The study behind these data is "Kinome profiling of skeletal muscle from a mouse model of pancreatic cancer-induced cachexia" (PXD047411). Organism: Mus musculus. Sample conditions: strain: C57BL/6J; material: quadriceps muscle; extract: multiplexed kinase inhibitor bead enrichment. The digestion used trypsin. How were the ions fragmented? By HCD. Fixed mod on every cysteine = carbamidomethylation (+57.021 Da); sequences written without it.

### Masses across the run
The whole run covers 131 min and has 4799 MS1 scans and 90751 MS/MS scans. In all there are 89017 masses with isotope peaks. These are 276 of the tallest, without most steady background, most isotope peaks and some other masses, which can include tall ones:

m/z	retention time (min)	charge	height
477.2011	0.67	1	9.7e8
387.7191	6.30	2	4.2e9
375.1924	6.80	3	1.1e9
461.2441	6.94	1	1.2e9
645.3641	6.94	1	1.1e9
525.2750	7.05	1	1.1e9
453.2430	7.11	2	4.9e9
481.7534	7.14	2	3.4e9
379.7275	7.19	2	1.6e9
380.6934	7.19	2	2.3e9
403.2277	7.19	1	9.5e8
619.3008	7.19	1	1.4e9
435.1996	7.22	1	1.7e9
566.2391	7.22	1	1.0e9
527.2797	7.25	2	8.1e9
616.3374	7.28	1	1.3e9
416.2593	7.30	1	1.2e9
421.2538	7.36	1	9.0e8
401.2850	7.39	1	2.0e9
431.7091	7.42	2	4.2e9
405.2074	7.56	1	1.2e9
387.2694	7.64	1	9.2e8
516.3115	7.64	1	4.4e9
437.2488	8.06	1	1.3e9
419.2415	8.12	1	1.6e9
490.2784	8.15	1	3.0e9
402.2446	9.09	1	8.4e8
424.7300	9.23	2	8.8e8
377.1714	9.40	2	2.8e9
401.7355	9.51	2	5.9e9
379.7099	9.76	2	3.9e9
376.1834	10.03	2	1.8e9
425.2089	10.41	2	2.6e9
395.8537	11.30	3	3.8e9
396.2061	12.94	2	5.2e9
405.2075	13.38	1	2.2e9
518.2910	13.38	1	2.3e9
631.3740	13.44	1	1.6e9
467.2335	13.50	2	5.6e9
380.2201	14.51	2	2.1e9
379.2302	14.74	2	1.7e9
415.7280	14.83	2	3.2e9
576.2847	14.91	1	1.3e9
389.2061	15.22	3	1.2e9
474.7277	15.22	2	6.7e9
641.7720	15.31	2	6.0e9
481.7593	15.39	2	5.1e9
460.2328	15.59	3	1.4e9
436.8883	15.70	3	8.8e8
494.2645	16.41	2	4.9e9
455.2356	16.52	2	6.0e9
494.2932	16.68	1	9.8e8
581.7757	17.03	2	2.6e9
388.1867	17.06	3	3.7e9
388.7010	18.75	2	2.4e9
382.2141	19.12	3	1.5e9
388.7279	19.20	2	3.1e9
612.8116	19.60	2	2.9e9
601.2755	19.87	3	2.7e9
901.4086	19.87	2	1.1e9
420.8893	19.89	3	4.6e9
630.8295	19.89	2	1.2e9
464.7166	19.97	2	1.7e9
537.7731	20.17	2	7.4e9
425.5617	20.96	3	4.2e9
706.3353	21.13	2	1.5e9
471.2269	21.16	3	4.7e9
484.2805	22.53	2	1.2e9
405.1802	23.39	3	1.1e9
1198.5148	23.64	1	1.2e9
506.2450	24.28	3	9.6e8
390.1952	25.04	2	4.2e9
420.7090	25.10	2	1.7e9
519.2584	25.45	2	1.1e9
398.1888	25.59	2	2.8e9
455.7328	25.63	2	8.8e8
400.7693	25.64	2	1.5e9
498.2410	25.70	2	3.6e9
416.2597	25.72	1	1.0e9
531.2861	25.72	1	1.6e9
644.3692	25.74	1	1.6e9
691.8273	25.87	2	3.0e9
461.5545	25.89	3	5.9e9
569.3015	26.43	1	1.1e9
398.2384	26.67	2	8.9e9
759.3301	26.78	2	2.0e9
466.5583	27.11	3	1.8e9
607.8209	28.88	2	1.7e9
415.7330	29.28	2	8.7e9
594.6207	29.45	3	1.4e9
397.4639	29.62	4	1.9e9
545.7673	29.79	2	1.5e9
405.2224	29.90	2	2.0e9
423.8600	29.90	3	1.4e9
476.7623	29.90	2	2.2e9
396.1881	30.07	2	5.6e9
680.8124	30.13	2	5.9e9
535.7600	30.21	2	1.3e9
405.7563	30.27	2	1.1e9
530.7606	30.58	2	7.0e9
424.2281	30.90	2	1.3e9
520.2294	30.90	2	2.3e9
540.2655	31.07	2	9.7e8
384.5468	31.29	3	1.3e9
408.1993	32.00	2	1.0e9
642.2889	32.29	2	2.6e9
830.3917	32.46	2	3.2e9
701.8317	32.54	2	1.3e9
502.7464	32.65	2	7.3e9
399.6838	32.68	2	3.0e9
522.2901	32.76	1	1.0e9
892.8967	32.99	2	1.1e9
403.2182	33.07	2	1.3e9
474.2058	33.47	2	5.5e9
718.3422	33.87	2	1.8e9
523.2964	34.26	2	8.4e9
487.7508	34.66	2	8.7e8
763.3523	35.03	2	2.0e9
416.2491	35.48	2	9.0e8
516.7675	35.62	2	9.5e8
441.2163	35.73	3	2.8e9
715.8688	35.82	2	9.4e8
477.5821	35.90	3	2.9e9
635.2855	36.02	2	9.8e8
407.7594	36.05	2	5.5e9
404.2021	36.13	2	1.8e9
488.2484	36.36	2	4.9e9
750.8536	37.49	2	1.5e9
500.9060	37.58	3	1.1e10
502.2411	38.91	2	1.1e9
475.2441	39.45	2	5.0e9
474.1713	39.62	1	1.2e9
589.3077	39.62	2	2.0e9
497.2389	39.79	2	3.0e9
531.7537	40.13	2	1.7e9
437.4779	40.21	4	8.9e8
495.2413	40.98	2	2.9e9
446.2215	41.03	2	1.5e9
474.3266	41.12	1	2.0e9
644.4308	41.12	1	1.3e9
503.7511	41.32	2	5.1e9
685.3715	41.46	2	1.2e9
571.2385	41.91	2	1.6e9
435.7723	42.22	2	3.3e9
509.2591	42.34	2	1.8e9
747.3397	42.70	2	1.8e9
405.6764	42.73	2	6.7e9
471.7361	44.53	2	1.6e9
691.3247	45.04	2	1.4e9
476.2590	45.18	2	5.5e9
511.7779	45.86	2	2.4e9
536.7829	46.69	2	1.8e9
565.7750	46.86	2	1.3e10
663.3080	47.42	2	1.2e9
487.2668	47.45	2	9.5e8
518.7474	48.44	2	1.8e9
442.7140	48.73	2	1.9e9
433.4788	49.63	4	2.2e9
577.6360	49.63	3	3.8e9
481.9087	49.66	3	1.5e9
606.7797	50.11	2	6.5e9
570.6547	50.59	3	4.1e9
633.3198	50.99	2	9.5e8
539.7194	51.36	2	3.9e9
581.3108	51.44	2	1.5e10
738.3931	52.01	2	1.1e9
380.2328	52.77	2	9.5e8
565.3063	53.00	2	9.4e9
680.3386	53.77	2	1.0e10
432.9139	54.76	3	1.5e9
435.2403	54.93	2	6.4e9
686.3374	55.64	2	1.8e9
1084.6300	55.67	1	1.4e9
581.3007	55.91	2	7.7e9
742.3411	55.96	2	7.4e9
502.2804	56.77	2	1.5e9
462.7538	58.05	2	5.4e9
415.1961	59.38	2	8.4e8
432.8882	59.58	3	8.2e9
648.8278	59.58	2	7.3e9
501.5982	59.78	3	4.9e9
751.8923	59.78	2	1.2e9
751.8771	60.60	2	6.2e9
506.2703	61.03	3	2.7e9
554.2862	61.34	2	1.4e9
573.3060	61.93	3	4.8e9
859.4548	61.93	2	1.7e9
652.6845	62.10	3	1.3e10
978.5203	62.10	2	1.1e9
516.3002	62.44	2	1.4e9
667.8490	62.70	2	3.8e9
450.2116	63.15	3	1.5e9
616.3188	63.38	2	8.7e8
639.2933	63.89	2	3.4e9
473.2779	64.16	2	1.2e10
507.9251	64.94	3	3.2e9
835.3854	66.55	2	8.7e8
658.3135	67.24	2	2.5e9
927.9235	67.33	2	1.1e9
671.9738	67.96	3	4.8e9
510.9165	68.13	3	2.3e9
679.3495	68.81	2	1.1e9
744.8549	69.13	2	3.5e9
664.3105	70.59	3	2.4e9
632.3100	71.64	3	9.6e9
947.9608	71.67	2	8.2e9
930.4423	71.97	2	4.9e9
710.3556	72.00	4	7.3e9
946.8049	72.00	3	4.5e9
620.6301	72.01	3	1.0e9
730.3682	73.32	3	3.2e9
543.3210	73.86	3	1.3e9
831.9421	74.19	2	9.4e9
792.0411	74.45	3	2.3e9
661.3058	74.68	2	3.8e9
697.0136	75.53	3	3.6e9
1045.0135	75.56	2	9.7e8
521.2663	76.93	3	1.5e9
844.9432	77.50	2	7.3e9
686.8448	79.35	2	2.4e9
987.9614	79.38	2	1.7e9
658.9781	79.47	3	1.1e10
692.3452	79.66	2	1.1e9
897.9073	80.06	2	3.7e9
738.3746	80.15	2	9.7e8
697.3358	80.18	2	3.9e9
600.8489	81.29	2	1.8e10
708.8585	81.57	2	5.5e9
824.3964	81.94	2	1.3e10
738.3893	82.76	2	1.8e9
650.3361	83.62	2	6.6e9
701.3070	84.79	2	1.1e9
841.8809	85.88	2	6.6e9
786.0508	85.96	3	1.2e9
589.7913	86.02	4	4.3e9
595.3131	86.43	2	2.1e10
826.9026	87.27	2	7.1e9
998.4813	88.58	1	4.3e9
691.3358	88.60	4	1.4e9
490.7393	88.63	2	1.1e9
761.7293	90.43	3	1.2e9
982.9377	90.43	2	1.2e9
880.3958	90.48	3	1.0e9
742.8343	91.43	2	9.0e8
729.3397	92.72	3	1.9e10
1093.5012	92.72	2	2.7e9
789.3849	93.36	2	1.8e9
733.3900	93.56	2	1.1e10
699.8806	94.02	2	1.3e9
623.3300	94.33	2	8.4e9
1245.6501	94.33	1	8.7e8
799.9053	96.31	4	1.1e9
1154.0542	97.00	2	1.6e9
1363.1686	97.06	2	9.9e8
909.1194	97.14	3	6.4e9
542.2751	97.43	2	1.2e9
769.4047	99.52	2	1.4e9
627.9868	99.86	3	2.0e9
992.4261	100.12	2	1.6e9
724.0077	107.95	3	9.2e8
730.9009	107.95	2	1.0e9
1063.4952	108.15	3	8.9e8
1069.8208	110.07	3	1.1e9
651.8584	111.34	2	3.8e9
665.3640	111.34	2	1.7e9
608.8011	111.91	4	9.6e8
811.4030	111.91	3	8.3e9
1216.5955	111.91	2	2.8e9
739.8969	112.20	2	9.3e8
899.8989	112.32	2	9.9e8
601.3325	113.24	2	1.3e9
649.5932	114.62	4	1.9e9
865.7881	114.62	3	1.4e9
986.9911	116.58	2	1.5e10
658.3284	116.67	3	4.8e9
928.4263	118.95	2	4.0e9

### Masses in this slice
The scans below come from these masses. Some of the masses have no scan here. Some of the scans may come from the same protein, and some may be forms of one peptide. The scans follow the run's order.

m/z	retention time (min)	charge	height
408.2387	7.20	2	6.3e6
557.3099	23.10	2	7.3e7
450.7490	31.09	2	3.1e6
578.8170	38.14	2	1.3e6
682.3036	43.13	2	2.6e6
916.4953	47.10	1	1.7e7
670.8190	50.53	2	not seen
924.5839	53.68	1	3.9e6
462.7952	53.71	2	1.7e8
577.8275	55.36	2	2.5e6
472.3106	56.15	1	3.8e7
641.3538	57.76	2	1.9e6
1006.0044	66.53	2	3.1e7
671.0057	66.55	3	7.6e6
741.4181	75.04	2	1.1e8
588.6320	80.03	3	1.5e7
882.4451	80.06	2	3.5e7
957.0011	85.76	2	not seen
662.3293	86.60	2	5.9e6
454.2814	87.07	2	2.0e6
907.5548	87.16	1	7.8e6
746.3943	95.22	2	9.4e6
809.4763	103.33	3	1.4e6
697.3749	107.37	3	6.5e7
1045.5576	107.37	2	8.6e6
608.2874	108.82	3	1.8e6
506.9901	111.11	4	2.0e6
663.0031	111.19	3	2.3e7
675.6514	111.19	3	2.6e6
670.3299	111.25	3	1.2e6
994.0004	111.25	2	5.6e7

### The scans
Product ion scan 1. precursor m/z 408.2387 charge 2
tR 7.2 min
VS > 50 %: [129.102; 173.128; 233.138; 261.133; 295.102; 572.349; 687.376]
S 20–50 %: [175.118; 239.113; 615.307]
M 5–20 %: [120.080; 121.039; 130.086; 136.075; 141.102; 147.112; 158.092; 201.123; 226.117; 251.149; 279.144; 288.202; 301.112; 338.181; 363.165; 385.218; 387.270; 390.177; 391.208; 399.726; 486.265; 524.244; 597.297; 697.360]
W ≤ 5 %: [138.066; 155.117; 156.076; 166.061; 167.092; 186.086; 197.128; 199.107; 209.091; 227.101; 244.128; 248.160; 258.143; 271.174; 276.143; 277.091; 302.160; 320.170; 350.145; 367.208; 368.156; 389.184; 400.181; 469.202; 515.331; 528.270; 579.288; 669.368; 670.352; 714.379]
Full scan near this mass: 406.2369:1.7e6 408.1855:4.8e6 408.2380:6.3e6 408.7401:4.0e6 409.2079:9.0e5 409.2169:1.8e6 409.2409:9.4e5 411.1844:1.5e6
Sequences that fit:
1. KDGQVLR: 0.99
Source protein: Titin (Ttn, A2ASS6)
Interpreted peaks: 175.12 is y1 | 288.20 is y2 | 387.27 is y3 | 515.33 is y4 | 572.35 is y5 | 687.38 is y6 | 244.13 is b2 | 528.27 is b5 | 158.09 is y1-17 | 271.17 is y2-17 | 669.37 is y6-18 | 670.35 is y6-17 | 226.12 is b2-18 | 227.10 is b2-17 | 399.73 is parent-17^2 | 301.11 is int. DGQ | 400.18 is int. DGQV

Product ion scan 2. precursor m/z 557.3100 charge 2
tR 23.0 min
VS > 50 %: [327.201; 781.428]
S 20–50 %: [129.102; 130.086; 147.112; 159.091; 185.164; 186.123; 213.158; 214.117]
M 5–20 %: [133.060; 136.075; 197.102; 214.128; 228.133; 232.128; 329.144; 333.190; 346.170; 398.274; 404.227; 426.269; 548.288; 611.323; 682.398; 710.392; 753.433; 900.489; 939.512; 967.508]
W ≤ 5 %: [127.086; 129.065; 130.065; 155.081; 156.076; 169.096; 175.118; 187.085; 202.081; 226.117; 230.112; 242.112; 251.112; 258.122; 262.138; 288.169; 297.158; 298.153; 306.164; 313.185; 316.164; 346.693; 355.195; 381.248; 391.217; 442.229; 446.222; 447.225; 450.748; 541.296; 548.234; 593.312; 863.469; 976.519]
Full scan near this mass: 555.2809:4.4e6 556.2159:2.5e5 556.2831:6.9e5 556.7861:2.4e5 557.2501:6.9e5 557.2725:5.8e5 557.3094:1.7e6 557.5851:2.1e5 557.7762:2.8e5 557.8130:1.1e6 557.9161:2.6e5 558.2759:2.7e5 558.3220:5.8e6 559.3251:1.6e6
Sequences that fit:
1. GRPQATVAWK: 0.99
Source protein: Titin (Ttn, A2ASS6)
Interpreted peaks: 147.11 is y1 | 333.19 is y2 | 404.23 is y3 | 900.49 is y8 | 450.75 is y8^2 | 214.13 is b2 | 611.32 is b6 | 306.16 is b6^2 | 710.39 is b7 | 781.43 is b8 | 391.22 is b8^2 | 967.51 is b9 | 129.10 is y1-18 | 130.09 is y1-17 | 316.16 is y2-17 | 197.10 is b2-17 | 593.31 is b6-18 | 297.16 is b6-18^2 | 346.69 is b7-18^2 | 682.40 is a7 | 753.43 is a8 | 939.51 is a9 | 159.09 is imm W

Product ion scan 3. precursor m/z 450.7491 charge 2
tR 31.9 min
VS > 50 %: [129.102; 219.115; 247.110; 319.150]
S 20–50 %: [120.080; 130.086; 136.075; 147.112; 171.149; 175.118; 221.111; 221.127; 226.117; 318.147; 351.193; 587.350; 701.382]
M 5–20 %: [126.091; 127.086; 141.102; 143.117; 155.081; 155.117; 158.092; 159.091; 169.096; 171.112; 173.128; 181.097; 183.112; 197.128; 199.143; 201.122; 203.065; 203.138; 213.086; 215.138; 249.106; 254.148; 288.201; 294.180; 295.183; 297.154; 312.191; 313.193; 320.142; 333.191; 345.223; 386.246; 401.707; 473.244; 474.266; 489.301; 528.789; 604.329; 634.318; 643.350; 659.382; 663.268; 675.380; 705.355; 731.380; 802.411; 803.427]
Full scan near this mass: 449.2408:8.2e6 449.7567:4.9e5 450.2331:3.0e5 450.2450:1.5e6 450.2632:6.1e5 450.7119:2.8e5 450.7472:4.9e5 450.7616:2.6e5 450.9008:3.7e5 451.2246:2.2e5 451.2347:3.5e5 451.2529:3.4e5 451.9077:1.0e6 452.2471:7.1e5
Sequences that fit:
1. PQATVAWK: 0.65
Source protein: Titin (Ttn, A2ASS6), if the peptide is right
Interpreted peaks: 147.11 is y1 | 333.19 is y2 | 675.38 is y6 | 226.12 is b2 | 297.15 is b3 | 129.10 is y1-18 | 130.09 is y1-17 | 159.09 is imm W

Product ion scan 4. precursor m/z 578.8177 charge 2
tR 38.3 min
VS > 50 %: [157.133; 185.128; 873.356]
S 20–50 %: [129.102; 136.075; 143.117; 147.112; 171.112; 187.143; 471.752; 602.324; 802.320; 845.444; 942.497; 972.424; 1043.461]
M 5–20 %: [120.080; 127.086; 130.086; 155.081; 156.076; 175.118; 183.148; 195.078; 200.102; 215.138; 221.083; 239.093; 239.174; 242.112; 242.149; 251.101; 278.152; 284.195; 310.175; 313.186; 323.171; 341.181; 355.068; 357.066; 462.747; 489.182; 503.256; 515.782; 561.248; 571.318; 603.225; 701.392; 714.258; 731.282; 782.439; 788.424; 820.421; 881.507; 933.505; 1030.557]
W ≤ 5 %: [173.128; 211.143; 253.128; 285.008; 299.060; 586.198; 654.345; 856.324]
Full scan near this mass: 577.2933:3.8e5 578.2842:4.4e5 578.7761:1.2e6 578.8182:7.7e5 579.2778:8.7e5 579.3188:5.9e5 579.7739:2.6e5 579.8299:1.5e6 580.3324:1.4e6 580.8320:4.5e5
Sequences that fit:
1. TIPGSVVAQER: 0.99
Source protein: Titin (Ttn, A2ASS6)
Interpreted peaks: 175.12 is y1 | 503.26 is y4 | 602.32 is y5 | 701.39 is y6 | 788.42 is y7 | 845.44 is y8 | 942.50 is y9 | 471.75 is y9^2 | 215.14 is b2 | 462.75 is y9-18^2 | 187.14 is a2 | 284.20 is a3 | 242.11 is int. PGS | 341.18 is int. PGSV

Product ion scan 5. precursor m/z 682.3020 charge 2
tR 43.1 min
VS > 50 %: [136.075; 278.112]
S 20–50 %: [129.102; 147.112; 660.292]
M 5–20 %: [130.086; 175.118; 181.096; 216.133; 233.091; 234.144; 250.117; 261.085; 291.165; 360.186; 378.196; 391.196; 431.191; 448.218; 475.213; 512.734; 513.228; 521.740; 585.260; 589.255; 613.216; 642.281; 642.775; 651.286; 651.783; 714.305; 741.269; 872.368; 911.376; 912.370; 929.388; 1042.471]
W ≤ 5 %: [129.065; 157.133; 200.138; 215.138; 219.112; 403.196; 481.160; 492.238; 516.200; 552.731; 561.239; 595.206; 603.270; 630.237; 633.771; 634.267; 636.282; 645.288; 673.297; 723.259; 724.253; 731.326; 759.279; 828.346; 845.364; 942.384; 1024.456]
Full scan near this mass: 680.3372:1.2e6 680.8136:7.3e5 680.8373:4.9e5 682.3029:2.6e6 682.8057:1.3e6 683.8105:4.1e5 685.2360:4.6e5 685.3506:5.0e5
Sequences that fit: unidentified

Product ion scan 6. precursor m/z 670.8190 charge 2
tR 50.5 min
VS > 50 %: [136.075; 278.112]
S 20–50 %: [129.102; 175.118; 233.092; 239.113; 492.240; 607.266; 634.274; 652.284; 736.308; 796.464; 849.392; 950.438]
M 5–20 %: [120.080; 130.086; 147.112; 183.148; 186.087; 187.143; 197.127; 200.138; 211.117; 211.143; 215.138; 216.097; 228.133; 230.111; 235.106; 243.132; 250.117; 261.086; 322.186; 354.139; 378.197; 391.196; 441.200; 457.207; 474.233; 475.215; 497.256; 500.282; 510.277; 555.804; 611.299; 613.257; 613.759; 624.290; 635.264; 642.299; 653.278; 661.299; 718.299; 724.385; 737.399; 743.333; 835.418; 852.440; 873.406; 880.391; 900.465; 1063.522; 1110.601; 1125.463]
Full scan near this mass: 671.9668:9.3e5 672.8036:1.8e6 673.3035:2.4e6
Sequences that fit:
1. YNLTLEN[Deamidated]NSGSK: 0.50
2. YNLTLENN[Deamidated]SGSK: 0.50
Too few site-determining ions to place the modification firmly.
Source protein: Titin (Ttn, A2ASS6)
Interpreted peaks (best match): 147.11 is y1 | 378.20 is y4 | 607.27 is y6 | 736.31 is y7 | 950.44 is y9 | 1063.52 is y10 | 278.11 is b2 | 391.20 is b3 | 492.24 is b4 | 849.39 is b7 | 129.10 is y1-18 | 130.09 is y1-17 | 718.30 is y7-18 | 261.09 is b2-17 | 474.23 is b4-18 | 475.22 is b4-17 | 250.12 is a2 | 187.14 is int. LT-28 | 197.13 is int. LT-18 | 200.14 is int. NL-28 | 215.14 is int. LT | 228.13 is int. NL | 243.13 is int. LE | 136.08 is imm Y

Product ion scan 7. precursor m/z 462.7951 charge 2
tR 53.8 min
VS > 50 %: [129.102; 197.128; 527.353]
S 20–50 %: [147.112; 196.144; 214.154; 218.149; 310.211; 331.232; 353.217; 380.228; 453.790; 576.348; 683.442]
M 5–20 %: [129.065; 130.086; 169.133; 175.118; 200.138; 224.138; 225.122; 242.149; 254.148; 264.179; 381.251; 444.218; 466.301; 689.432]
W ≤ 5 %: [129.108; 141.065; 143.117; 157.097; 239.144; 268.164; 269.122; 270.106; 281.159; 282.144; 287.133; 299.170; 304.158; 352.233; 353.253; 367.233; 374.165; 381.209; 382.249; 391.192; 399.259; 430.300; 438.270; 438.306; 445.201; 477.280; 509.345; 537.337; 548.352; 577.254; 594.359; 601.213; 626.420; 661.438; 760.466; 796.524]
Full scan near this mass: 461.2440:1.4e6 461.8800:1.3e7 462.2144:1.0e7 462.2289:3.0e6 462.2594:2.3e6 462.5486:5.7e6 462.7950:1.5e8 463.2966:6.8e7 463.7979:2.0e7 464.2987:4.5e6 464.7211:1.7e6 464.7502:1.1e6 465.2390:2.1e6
Sequences that fit:
1. QLGVPVIAK: 0.99
Source protein: Titin (Ttn, A2ASS6)
Interpreted peaks: 147.11 is y1 | 218.15 is y2 | 331.23 is y3 | 430.30 is y4 | 527.35 is y5 | 264.18 is y5^2 | 626.42 is y6 | 683.44 is y7 | 796.52 is y8 | 242.15 is b2 | 299.17 is b3 | 594.36 is b6 | 129.10 is y1-18 | 130.09 is y1-17 | 200.14 is y2-18 | 224.14 is b2-18 | 225.12 is b2-17 | 281.16 is b3-18 | 282.14 is b3-17 | 380.23 is b4-18 | 381.21 is b4-17 | 477.28 is b5-18 | 576.35 is b6-18 | 689.43 is b7-18 | 760.47 is b8-18 | 214.15 is a2 | 453.79 is parent-18^2 | 157.10 is int. GV | 169.13 is int. VP-28 | 197.13 is int. VP | 254.15 is int. GVP | 310.21 is int. PVI | 353.22 is int. GVPV | 367.23 is int. LGVP | 381.25 is int. PVIA

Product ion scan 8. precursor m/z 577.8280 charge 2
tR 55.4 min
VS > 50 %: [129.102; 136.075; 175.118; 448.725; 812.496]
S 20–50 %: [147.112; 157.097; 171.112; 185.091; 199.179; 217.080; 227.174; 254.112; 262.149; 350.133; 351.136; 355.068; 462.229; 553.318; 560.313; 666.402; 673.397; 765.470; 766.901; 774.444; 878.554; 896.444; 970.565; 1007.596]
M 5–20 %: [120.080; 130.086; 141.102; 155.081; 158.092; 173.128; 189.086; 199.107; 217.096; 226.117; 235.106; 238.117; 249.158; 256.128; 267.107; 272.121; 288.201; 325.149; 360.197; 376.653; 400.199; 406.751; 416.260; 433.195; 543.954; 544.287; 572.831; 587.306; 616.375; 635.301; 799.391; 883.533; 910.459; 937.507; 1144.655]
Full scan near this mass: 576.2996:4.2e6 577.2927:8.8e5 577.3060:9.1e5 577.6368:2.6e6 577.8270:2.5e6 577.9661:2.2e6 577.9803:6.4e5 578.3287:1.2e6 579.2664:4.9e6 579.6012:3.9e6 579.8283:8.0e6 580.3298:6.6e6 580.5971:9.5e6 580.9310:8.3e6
Sequences that fit:
1. SPSAPVNLTIR: 0.99
Source protein: Titin (Ttn, A2ASS6)
Interpreted peaks: 175.12 is y1 | 288.20 is y2 | 616.38 is y5 | 812.50 is y7 | 406.75 is y7^2 | 883.53 is y8 | 970.57 is y9 | 185.09 is b2 | 272.12 is b3 | 158.09 is y1-17 | 254.11 is b3-18 | 325.15 is b4-18 | 157.10 is a2 | 238.12 is int. PSA-18 | 256.13 is int. PSA

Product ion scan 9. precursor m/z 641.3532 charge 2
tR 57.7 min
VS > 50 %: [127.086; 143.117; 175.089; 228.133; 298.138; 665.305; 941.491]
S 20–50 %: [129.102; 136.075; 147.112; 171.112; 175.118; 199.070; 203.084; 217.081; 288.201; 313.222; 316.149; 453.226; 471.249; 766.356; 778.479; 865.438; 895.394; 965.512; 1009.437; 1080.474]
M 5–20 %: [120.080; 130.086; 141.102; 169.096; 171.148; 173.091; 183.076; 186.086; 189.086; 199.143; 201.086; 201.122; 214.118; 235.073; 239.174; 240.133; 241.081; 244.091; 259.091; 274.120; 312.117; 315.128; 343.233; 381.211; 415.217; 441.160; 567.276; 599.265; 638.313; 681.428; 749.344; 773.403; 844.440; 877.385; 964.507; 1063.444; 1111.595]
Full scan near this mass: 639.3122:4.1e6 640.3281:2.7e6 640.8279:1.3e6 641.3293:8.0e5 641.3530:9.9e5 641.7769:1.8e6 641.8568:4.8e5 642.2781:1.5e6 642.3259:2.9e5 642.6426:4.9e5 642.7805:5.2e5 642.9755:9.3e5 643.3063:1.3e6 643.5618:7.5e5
Sequences that fit:
1. GIGLPAETAEPVK: 0.99
Source protein: Titin (Ttn, A2ASS6)
Interpreted peaks: 147.11 is y1 | 343.23 is y3 | 773.40 is y7 | 844.44 is y8 | 941.49 is y9 | 471.25 is y9^2 | 1111.60 is y11 | 171.11 is b2 | 228.13 is b3 | 129.10 is y1-18 | 130.09 is y1-17 | 143.12 is a2 | 298.14 is int. PAE | 599.27 is int. PAETAE

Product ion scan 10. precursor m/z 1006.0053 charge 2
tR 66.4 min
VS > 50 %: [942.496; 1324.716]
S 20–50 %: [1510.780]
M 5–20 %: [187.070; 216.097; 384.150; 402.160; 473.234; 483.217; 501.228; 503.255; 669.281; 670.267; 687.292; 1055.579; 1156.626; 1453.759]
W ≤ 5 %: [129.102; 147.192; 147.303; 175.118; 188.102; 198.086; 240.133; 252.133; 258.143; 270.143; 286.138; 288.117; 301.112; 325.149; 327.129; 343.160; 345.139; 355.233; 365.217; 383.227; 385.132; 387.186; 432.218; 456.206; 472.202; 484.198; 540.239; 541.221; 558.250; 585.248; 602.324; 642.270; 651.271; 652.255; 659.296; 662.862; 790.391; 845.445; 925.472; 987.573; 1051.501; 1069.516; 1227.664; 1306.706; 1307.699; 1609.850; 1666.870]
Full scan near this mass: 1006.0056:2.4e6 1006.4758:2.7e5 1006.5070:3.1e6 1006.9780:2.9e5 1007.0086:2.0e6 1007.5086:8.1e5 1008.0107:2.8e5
Relative to scan 4, the neutral mass is about 854.38 Da heavier. The peaks in common include that scan's y1, y4, y5, y8 and y9. Moved by the same mass: that scan's b2 to 1069.52 (b11 here).
Sequences that fit:
1. NTEGVGEPATIPGSVVAQER: 0.99
Source protein: Titin (Ttn, A2ASS6)
Interpreted peaks: 175.12 is y1 | 432.22 is y3 | 503.26 is y4 | 602.32 is y5 | 845.45 is y8 | 942.50 is y9 | 1055.58 is y10 | 1156.63 is y11 | 1227.66 is y12 | 1324.72 is y13 | 662.86 is y13^2 | 1453.76 is y14 | 1510.78 is y15 | 1609.85 is y16 | 1666.87 is y17 | 216.10 is b2 | 345.14 is b3 | 402.16 is b4 | 501.23 is b5 | 558.25 is b6 | 687.29 is b7 | 1069.52 is b11 | 925.47 is y9-17 | 1306.71 is y13-18 | 1307.70 is y13-17 | 198.09 is b2-18 | 327.13 is b3-18 | 384.15 is b4-18 | 385.13 is b4-17 | 483.22 is b5-18 | 484.20 is b5-17 | 540.24 is b6-18 | 541.22 is b6-17 | 669.28 is b7-18 | 670.27 is b7-17 | 1051.50 is b11-18 | 188.10 is a2 | 473.23 is a5 | 659.30 is a7 | 187.07 is int. EG | 252.13 is int. PAT-18 | 270.14 is int. PAT | 286.14 is int. EGV | 288.12 is int. TEG | 343.16 is int. EGVG | 383.23 is int. PATI | 387.19 is int. TEGV

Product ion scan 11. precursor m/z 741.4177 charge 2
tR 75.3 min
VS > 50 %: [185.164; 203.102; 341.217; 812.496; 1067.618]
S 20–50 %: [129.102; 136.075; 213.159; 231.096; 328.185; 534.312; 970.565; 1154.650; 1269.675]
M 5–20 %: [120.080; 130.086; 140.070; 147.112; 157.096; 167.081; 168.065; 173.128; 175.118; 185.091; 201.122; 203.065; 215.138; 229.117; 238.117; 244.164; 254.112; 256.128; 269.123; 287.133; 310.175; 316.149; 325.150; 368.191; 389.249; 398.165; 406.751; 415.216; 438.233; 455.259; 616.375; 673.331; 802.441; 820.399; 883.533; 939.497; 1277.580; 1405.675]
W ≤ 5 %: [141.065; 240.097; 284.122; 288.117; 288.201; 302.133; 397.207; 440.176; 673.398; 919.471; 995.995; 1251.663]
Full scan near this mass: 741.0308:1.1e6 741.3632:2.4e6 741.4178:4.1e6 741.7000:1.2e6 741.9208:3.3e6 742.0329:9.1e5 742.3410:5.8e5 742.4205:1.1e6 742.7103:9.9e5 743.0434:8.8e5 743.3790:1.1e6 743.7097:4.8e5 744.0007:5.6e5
Against scan 8, the neutral mass is about 327.18 Da heavier. The peaks in common include that scan's y1, y2, y5, y7, y7^2, y8 and y9.
Sequences that fit:
1. VLDSPSAPVNLTIR: 0.99
Source protein: Titin (Ttn, A2ASS6)
Interpreted peaks: 175.12 is y1 | 288.20 is y2 | 389.25 is y3 | 616.38 is y5 | 812.50 is y7 | 406.75 is y7^2 | 883.53 is y8 | 970.57 is y9 | 1067.62 is y10 | 534.31 is y10^2 | 1154.65 is y11 | 1269.68 is y12 | 213.16 is b2 | 328.19 is b3 | 415.22 is b4 | 1251.66 is y12-18 | 310.18 is b3-18 | 397.21 is b4-18 | 185.16 is a2 | 157.10 is int. SP-28 | 167.08 is int. SP-18 | 185.09 is int. SP | 201.12 is int. LD-28 | 203.07 is int. DS | 215.14 is int. LT | 229.12 is int. LD | 238.12 is int. PSA-18 | 256.13 is int. PSA | 316.15 is int. LDS
Another precursor seems to contribute: TEGGATVTVKDDQVFSMNPPK (3+, m/z 741.03): 147.11 is y1 | 231.10 is b2 | 244.16 is y2 | 288.12 is b3 | 341.22 is y3 | 455.26 is y4 | 673.33 is y6 | 820.40 is y7 | 919.47 is y8 | 1277.58 is y11 | 1405.68 is y12

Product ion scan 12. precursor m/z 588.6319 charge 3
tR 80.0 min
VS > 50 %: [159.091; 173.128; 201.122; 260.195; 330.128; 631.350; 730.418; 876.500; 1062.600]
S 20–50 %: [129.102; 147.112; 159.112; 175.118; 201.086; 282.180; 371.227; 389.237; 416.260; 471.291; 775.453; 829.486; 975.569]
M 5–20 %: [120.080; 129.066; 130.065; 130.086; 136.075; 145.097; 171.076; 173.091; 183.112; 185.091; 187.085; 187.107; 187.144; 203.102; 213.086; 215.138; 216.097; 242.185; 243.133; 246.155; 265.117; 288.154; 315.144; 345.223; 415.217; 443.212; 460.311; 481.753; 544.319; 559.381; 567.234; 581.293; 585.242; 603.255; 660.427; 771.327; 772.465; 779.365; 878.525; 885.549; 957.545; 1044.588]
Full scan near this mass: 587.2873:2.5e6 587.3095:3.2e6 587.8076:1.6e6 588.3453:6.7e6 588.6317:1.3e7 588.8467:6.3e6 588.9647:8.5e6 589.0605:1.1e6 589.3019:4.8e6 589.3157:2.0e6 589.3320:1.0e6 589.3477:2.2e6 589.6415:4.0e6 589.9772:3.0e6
Sequences that fit:
1. ETTSTTWQVVSQAVAR: 0.99
Source protein: Titin (Ttn, A2ASS6)
Interpreted peaks: 175.12 is y1 | 246.16 is y2 | 345.22 is y3 | 416.26 is y4 | 544.32 is y5 | 631.35 is y6 | 730.42 is y7 | 829.49 is y8 | 957.55 is y9 | 213.09 is b2-18 | 603.26 is b6-18 | 203.10 is a2 | 159.09 is imm W

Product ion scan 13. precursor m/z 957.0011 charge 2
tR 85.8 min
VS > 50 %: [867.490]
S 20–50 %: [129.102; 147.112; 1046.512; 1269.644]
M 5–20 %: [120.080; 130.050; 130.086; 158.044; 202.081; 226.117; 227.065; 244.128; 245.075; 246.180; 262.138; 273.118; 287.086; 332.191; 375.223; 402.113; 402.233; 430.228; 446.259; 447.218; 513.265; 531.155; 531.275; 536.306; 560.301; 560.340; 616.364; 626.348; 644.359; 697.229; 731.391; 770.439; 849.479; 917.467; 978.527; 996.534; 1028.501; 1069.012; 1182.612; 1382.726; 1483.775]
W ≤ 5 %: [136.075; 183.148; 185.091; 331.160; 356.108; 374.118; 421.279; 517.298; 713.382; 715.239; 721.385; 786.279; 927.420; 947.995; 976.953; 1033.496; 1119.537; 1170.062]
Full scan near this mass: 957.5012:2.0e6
Sequences that fit:
1. KDSVTLSWEPPLIDGGAK: 0.99
Source protein: Titin (Ttn, A2ASS6)
Interpreted peaks: 147.11 is y1 | 332.19 is y4 | 447.22 is y5 | 560.30 is y6 | 770.44 is y8 | 867.49 is y9 | 996.53 is y10 | 1182.61 is y11 | 1269.64 is y12 | 1382.73 is y13 | 1483.78 is y14 | 244.13 is b2 | 331.16 is b3 | 430.23 is b4 | 531.28 is b5 | 644.36 is b6 | 731.39 is b7 | 917.47 is b8 | 1046.51 is b9 | 129.10 is y1-18 | 130.09 is y1-17 | 849.48 is y9-18 | 978.53 is y10-18 | 226.12 is b2-18 | 513.27 is b5-18 | 626.35 is b6-18 | 713.38 is b7-18 | 1028.50 is b9-18 | 402.23 is a4 | 616.36 is a6 | 948.00 is parent-18^2 | 421.28 is int. PPLI | 536.31 is int. PPLID

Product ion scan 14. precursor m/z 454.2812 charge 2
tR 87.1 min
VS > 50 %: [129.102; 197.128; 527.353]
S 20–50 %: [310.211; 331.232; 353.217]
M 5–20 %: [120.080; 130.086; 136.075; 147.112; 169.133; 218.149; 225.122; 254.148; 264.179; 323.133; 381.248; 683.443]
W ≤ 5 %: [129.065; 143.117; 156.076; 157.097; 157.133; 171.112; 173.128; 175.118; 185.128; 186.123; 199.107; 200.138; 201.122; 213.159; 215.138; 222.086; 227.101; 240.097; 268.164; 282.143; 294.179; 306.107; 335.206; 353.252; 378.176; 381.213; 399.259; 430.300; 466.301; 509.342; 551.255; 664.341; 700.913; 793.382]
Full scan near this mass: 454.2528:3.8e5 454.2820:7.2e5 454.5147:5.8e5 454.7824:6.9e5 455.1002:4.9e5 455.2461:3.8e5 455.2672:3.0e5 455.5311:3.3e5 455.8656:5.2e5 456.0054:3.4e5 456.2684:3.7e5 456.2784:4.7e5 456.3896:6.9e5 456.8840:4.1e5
Relative to scan 7, the neutral mass is about 17.03 Da lighter. Shared peaks include that scan's y1, y2, y3, y4, y5, y5^2 and y7. Shifted by that mass: that scan's b2 to 225.12, b3 to 282.14.
Sequences that fit:
1. [Gln->pyro-Glu]-QLGVPVIAK: 0.99
Source protein: Titin (Ttn, A2ASS6)
Interpreted peaks: 147.11 is y1 | 218.15 is y2 | 331.23 is y3 | 430.30 is y4 | 527.35 is y5 | 264.18 is y5^2 | 683.44 is y7 | 225.12 is b2 | 282.14 is b3 | 381.21 is b4 | 129.10 is y1-18 | 130.09 is y1-17 | 200.14 is y2-18 | 201.12 is y2-17 | 197.13 is a2 | 254.15 is a3 | 353.22 is a4 | 143.12 is int. LG-28 | 157.10 is int. GV | 157.13 is int. IA-28 | 171.11 is int. LG | 185.13 is int. IA | 213.16 is int. VI | 310.21 is int. PVI | 381.25 is int. PVIA

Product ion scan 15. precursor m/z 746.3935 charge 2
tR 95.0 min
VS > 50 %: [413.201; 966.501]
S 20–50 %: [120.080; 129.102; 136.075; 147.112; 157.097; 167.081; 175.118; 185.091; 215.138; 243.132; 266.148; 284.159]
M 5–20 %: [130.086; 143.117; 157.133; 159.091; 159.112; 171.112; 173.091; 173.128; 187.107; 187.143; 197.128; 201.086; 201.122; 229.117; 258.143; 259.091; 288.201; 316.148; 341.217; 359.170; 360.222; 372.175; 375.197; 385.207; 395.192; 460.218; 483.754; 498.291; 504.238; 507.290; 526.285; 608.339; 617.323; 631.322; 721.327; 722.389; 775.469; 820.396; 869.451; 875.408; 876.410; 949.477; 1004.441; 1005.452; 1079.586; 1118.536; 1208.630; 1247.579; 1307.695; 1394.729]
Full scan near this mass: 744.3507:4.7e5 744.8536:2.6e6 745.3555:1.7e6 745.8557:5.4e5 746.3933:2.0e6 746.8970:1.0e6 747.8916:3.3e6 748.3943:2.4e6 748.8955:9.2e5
Sequences that fit:
1. PSVELPFNTFNVK: 0.99
Source protein: Titin (Ttn, A2ASS6)
Interpreted peaks: 147.11 is y1 | 360.22 is y3 | 507.29 is y4 | 608.34 is y5 | 869.45 is y7 | 966.50 is y8 | 483.75 is y8^2 | 1079.59 is y9 | 1208.63 is y10 | 1307.70 is y11 | 1394.73 is y12 | 185.09 is b2 | 284.16 is b3 | 413.20 is b4 | 526.29 is b5 | 129.10 is y1-18 | 130.09 is y1-17 | 949.48 is y8-17 | 167.08 is b2-18 | 266.15 is b3-18 | 395.19 is b4-18 | 157.10 is a2 | 385.21 is a4 | 498.29 is a5 | 159.11 is int. SV-28 | 187.11 is int. SV | 201.12 is int. VE-28 | 215.14 is int. EL-28 | 229.12 is int. VE | 243.13 is int. EL | 316.15 is int. SVE | 359.17 is int. PFN | 460.22 is int. PFNT | 721.33 is int. PFNTFN | 120.08 is imm F

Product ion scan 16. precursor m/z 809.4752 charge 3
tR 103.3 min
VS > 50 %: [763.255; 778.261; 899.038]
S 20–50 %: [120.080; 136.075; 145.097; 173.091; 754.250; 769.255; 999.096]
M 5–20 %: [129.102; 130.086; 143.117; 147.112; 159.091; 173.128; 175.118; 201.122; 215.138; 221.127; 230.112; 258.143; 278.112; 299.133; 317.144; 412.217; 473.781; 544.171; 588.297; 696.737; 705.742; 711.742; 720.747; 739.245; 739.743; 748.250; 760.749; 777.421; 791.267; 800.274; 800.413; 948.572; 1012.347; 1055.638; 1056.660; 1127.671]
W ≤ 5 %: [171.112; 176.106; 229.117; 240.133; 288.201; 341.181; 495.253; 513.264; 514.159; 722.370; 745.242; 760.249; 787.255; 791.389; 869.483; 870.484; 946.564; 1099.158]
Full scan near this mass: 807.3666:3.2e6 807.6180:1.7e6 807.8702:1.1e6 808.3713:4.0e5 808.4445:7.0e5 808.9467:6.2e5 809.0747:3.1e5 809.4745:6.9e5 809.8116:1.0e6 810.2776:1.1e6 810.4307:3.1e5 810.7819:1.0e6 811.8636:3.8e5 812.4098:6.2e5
Sequences that fit:
1. TAGSITVPITVIVLDRPGPPGPIR: 0.90
Source protein: Titin (Ttn, A2ASS6)
Interpreted peaks: 175.12 is y1 | 288.20 is y2 | 473.78 is y9^2 | 899.04 is y17^2 | 948.57 is y18^2 | 999.10 is y19^2 | 1055.64 is y20^2 | 1099.16 is y21^2 | 1127.67 is y22^2 | 173.09 is b2 | 230.11 is b3 | 317.14 is b4 | 299.13 is b4-18 | 412.22 is b5-18 | 513.26 is b6-18 | 145.10 is a2 | 240.13 is int. GSI-18 | 258.14 is int. GSI

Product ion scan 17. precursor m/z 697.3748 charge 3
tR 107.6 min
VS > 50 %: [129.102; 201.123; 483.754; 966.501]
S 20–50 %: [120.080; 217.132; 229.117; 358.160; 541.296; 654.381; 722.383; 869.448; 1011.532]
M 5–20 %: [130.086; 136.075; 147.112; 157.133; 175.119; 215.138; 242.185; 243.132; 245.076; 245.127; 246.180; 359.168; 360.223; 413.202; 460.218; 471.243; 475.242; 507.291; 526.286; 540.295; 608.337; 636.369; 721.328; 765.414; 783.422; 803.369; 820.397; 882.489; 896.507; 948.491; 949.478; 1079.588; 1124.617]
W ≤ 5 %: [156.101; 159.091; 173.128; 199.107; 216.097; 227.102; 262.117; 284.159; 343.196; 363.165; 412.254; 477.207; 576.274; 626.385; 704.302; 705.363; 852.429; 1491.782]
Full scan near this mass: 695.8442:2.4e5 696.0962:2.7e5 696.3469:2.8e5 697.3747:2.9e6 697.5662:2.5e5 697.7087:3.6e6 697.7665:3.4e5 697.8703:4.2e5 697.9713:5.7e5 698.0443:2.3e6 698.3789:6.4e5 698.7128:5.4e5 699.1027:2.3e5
Compared with scan 15, the neutral mass is about 598.33 Da heavier. The peaks in common include scan 15's y1, y3, y4, y5, y7, y8, y8^2 and y9. Shifted by that mass: scan 15's b2 to 783.42 (b7 here), b3 to 882.49 (b8 here), b4 to 1011.53 (b9 here), b5 to 1124.62 (b10 here).
Sequences that fit:
1. DIEIKPSVELPFNTFNVK: 0.99
Source protein: Titin (Ttn, A2ASS6)
Interpreted peaks: 147.11 is y1 | 246.18 is y2 | 360.22 is y3 | 507.29 is y4 | 608.34 is y5 | 722.38 is y6 | 869.45 is y7 | 966.50 is y8 | 483.75 is y8^2 | 1079.59 is y9 | 540.30 is y9^2 | 1491.78 is y13 | 229.12 is b2 | 358.16 is b3 | 471.24 is b4 | 783.42 is b7 | 882.49 is b8 | 1011.53 is b9 | 1124.62 is b10 | 129.10 is y1-18 | 130.09 is y1-17 | 343.20 is y3-17 | 852.43 is y7-17 | 948.49 is y8-18 | 949.48 is y8-17 | 475.24 is y8-17^2 | 765.41 is b7-18 | 201.12 is a2 | 215.14 is int. IE-28 | 216.10 is int. NT | 217.13 is int. PF-28 | 242.19 is int. IK | 243.13 is int. IE | 245.13 is int. PF | 262.12 is int. FN | 284.16 is int. PSV | 359.17 is int. PFN | 363.17 is int. FNT | 412.25 is int. KPSV | 413.20 is int. PSVE | 460.22 is int. PFNT | 477.21 is int. NTFN | 526.29 is int. PSVEL | 721.33 is int. PFNTFN | 120.08 is imm F

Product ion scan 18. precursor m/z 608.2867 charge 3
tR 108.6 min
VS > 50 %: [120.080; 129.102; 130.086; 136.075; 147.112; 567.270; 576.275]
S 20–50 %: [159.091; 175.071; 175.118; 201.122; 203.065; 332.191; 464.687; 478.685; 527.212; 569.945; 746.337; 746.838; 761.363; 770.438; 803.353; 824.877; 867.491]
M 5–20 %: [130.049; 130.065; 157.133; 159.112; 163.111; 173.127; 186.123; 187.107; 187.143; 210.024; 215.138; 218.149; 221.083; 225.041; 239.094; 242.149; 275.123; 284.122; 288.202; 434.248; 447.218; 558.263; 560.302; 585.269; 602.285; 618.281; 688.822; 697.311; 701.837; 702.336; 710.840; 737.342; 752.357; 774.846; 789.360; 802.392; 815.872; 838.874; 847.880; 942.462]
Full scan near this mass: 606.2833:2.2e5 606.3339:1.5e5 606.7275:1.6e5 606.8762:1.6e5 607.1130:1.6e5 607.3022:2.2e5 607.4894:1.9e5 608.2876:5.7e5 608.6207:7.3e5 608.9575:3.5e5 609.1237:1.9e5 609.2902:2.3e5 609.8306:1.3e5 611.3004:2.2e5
Relative to scan 13, the neutral mass is about 90.15 Da lighter. The peaks in common include scan 13's y1, y4, y5, y6, y8 and y9.
Sequences that fit:
1. DSVTLSWEPPLIDGGAK plus a calcium ion in place of two protons (+37.947 Da), site not determined: 0.90
Source protein: Titin (Ttn, A2ASS6)
Interpreted peaks: 147.11 is y1 | 218.15 is y2 | 332.19 is y4 | 447.22 is y5 | 560.30 is y6 | 770.44 is y8 | 867.49 is y9 | 434.25 is y9^2 | 710.84 is y13^2 | 761.36 is y14^2 | 569.95 is y16^3 | 203.07 is b2 | 129.10 is y1-18 | 130.09 is y1-17 | 201.12 is y2-17 | 701.84 is y13-18^2 | 752.36 is y14-18^2 | 802.39 is y15-17^2 | 284.12 is b3-18 | 175.07 is a2 | 602.29 is parent-18^3 | 159.09 is imm W | 702.34 is y13-18^2 iso1

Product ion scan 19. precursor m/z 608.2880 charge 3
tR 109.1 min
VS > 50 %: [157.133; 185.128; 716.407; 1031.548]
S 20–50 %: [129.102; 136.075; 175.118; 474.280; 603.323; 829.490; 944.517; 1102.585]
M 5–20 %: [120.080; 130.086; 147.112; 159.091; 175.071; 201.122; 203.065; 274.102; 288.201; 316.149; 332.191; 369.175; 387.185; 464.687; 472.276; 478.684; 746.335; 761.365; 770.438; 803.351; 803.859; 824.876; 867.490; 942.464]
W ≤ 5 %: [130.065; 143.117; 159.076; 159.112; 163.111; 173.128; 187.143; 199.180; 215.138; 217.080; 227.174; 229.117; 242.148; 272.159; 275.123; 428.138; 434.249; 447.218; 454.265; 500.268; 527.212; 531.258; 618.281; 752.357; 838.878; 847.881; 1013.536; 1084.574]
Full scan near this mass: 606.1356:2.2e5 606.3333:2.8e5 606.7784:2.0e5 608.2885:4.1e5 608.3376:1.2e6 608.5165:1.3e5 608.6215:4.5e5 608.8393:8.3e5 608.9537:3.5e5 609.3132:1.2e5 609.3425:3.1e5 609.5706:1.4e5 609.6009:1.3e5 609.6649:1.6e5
Sequences that fit:
1. DSVTLSWEPPLIDGGAK + a calcium ion in place of two protons (+37.947 Da) (site open): 0.40
Source protein: Titin (Ttn, A2ASS6), if the peptide is right
Interpreted peaks: 147.11 is y1 | 332.19 is y4 | 447.22 is y5 | 770.44 is y8 | 867.49 is y9 | 434.25 is y9^2 | 761.37 is y14^2 | 203.07 is b2 | 129.10 is y1-18 | 130.09 is y1-17 | 201.12 is y2-17 | 752.36 is y14-18^2 | 175.07 is a2 | 159.09 is imm W

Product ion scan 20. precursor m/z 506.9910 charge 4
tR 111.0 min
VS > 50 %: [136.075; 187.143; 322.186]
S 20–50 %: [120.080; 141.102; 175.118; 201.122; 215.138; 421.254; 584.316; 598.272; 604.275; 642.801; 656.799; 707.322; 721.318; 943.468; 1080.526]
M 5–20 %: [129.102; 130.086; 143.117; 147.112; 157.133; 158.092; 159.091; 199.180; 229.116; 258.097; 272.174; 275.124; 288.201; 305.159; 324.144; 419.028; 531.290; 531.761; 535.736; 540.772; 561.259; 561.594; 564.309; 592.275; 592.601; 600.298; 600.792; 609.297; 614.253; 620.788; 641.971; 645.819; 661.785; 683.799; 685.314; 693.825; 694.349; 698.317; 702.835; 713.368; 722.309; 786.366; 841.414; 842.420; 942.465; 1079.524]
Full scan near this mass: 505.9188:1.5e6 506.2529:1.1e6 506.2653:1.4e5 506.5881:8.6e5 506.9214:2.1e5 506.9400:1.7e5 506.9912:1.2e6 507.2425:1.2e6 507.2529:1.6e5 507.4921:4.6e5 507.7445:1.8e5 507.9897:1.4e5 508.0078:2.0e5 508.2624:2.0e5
Sequences that fit:
1. TLETTISGLTAGEEYVFR, carrying a calcium ion in place of two protons (+37.947 Da) at an undetermined site: 0.40
Source protein: Titin (Ttn, A2ASS6), if the peptide is right
Interpreted peaks: 175.12 is y1 | 322.19 is y2 | 421.25 is y3 | 584.32 is y4 | 683.80 is y12^2 | 215.14 is b2 | 158.09 is y1-17 | 305.16 is y2-17 | 187.14 is a2 | 120.08 is imm F | 136.08 is imm Y

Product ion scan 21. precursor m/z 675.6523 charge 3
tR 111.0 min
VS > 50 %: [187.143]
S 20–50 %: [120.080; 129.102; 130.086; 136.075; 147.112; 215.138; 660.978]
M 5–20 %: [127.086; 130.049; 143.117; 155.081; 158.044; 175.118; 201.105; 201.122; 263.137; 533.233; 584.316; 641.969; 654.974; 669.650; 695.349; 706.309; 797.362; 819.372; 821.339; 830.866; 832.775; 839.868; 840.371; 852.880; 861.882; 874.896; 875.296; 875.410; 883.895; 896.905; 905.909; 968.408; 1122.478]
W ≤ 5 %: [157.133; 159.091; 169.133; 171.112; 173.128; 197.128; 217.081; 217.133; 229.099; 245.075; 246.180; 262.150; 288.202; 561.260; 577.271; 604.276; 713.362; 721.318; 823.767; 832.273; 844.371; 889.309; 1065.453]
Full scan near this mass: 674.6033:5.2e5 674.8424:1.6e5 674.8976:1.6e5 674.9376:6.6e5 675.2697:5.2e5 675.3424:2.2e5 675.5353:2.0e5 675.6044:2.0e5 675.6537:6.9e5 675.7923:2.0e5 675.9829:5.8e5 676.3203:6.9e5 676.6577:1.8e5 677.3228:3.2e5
Sequences that fit:
1. TLETTISGLTAGEEYVFR with a calcium ion in place of two protons (+37.947 Da) (unlocalised): 0.40
Source protein: Titin (Ttn, A2ASS6), if the peptide is right
Interpreted peaks: 175.12 is y1 | 584.32 is y4 | 713.36 is y5 | 561.26 is y15^3 | 905.91 is y16^2 | 604.28 is y16^3 | 641.97 is y17^3 | 215.14 is b2 | 695.35 is y5-18 | 896.91 is y16-18^2 | 197.13 is b2-18 | 187.14 is a2 | 669.65 is parent-18^3 | 120.08 is imm F | 136.08 is imm Y

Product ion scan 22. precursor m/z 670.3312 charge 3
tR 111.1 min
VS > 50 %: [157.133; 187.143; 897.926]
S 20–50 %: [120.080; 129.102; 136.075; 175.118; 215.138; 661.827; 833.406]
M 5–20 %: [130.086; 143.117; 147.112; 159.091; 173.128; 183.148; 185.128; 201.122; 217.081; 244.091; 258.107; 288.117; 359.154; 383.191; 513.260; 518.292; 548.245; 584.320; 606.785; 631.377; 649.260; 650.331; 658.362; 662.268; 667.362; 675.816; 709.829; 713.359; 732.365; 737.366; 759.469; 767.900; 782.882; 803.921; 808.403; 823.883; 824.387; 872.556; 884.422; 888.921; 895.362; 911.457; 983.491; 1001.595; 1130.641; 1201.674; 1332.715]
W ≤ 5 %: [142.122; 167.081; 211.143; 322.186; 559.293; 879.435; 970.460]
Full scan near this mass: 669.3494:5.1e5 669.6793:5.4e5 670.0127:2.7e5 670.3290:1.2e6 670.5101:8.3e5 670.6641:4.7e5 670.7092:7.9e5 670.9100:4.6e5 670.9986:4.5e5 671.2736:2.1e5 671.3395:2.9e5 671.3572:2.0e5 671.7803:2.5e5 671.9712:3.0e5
Sequences that fit:
1. TLETTISGLTAGEEYVFR with a sodium ion in place of a proton (+21.982 Da) (unlocalised): 0.90
Source protein: Titin (Ttn, A2ASS6)
Interpreted peaks: 175.12 is y1 | 322.19 is y2 | 584.32 is y4 | 713.36 is y5 | 675.82 is y12^2 | 732.37 is y13^2 | 782.88 is y14^2 | 833.41 is y15^2 | 897.93 is y16^2 | 215.14 is b2 | 888.92 is y16-18^2 | 187.14 is a2 | 173.13 is int. IS-28 | 201.12 is int. IS | 120.08 is imm F | 136.08 is imm Y

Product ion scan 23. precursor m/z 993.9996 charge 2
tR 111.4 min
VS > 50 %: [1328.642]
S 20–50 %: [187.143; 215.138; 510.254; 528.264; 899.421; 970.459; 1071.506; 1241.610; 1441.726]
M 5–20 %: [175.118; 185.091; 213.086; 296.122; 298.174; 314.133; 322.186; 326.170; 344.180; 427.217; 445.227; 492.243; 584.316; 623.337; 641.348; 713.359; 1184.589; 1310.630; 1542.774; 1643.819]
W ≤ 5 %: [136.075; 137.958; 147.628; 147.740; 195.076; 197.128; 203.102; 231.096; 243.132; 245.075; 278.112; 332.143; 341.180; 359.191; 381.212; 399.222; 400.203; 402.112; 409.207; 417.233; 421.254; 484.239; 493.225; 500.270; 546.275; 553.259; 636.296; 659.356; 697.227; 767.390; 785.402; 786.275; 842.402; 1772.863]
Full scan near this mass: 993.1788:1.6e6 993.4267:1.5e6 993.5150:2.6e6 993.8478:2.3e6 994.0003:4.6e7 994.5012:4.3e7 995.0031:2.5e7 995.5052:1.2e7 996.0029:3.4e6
Relative to scan 22, this peptide measures about 21.99 Da lighter. Recurring here: scan 22's b2, y1, y2, y4 and y5.
Sequences that fit:
1. TLETTISGLTAGEEYVFR: 0.99
Source protein: Titin (Ttn, A2ASS6)
Interpreted peaks: 175.12 is y1 | 322.19 is y2 | 421.25 is y3 | 584.32 is y4 | 713.36 is y5 | 842.40 is y6 | 899.42 is y7 | 970.46 is y8 | 1071.51 is y9 | 1184.59 is y10 | 1241.61 is y11 | 1328.64 is y12 | 1441.73 is y13 | 1542.77 is y14 | 1643.82 is y15 | 1772.86 is y16 | 215.14 is b2 | 344.18 is b3 | 445.23 is b4 | 546.28 is b5 | 659.36 is b6 | 1310.63 is y12-18 | 197.13 is b2-18 | 326.17 is b3-18 | 427.22 is b4-18 | 528.26 is b5-18 | 641.35 is b6-18 | 785.40 is b8-18 | 187.14 is a2 | 417.23 is a4 | 185.09 is int. TT-18 | 203.10 is int. TT | 213.09 is int. ET-18 | 231.10 is int. ET | 243.13 is int. LE | 314.13 is int. ETT-18 | 332.14 is int. ETT | 359.19 is int. TISG | 136.08 is imm Y

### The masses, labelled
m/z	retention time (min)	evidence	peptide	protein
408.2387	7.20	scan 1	KDGQVLR	Ttn
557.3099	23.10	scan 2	GRPQATVAWK	Ttn
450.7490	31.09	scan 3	PQATVAWK (uncertain)	Ttn, if the peptide is right
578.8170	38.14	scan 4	TIPGSVVAQER	Ttn
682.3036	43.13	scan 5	not assigned	-
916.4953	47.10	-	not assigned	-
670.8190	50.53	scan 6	YNLTLEN[Deamidated]NSGSK (site uncertain)	Ttn
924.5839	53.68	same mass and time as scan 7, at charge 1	QLGVPVIAK	Ttn
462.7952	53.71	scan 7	QLGVPVIAK	Ttn
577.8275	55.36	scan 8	SPSAPVNLTIR	Ttn
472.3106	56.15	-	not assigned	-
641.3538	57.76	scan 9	GIGLPAETAEPVK	Ttn
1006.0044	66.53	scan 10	NTEGVGEPATIPGSVVAQER	Ttn
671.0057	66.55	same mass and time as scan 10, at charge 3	NTEGVGEPATIPGSVVAQER	Ttn
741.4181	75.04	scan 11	VLDSPSAPVNLTIR	Ttn
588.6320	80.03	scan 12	ETTSTTWQVVSQAVAR	Ttn
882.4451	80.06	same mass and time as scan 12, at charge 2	ETTSTTWQVVSQAVAR	Ttn
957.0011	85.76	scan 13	KDSVTLSWEPPLIDGGAK	Ttn
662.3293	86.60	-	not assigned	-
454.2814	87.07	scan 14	[Gln->pyro-Glu]-QLGVPVIAK	Ttn
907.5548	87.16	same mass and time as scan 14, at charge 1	[Gln->pyro-Glu]-QLGVPVIAK	Ttn
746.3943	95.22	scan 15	PSVELPFNTFNVK	Ttn
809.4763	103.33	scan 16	TAGSITVPITVIVLDRPGPPGPIR	Ttn
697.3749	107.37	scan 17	DIEIKPSVELPFNTFNVK	Ttn
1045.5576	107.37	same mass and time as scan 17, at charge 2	DIEIKPSVELPFNTFNVK	Ttn
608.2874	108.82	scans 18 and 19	DSVTLSWEPPLIDGGAK + a calcium ion in place of two protons (+37.947 Da) (site open)	Ttn
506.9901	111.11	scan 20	TLETTISGLTAGEEYVFR + a calcium ion in place of two protons (+37.947 Da) (site open) (only a guess)	Ttn, if the peptide is right
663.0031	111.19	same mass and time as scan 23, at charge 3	TLETTISGLTAGEEYVFR	Ttn
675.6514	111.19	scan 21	TLETTISGLTAGEEYVFR and a calcium ion in place of two protons (+37.947 Da), position not fixed by the fragments (only a guess)	Ttn, if the peptide is right
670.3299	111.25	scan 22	TLETTISGLTAGEEYVFR + a sodium ion in place of a proton (+21.982 Da) (site open)	Ttn
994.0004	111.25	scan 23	TLETTISGLTAGEEYVFR	Ttn

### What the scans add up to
- Scans 1, 2, 4, 6, 7, 8, 9, 10, 11, 12, 13, 14, 15, 16, 17, 18, 22 and 23: 16 peptides of Titin (Ttn, A2ASS6). These scans cover residues 26871-26890, 26965-26976, 26984-26997, 27001-27018, 27068-27080, 27139-27156, 27170-27196, 27209-27225, 27261-27284 and 27317-27332 of its 35213 residues. Scans 3, 19, 20 and 21 may belong here too.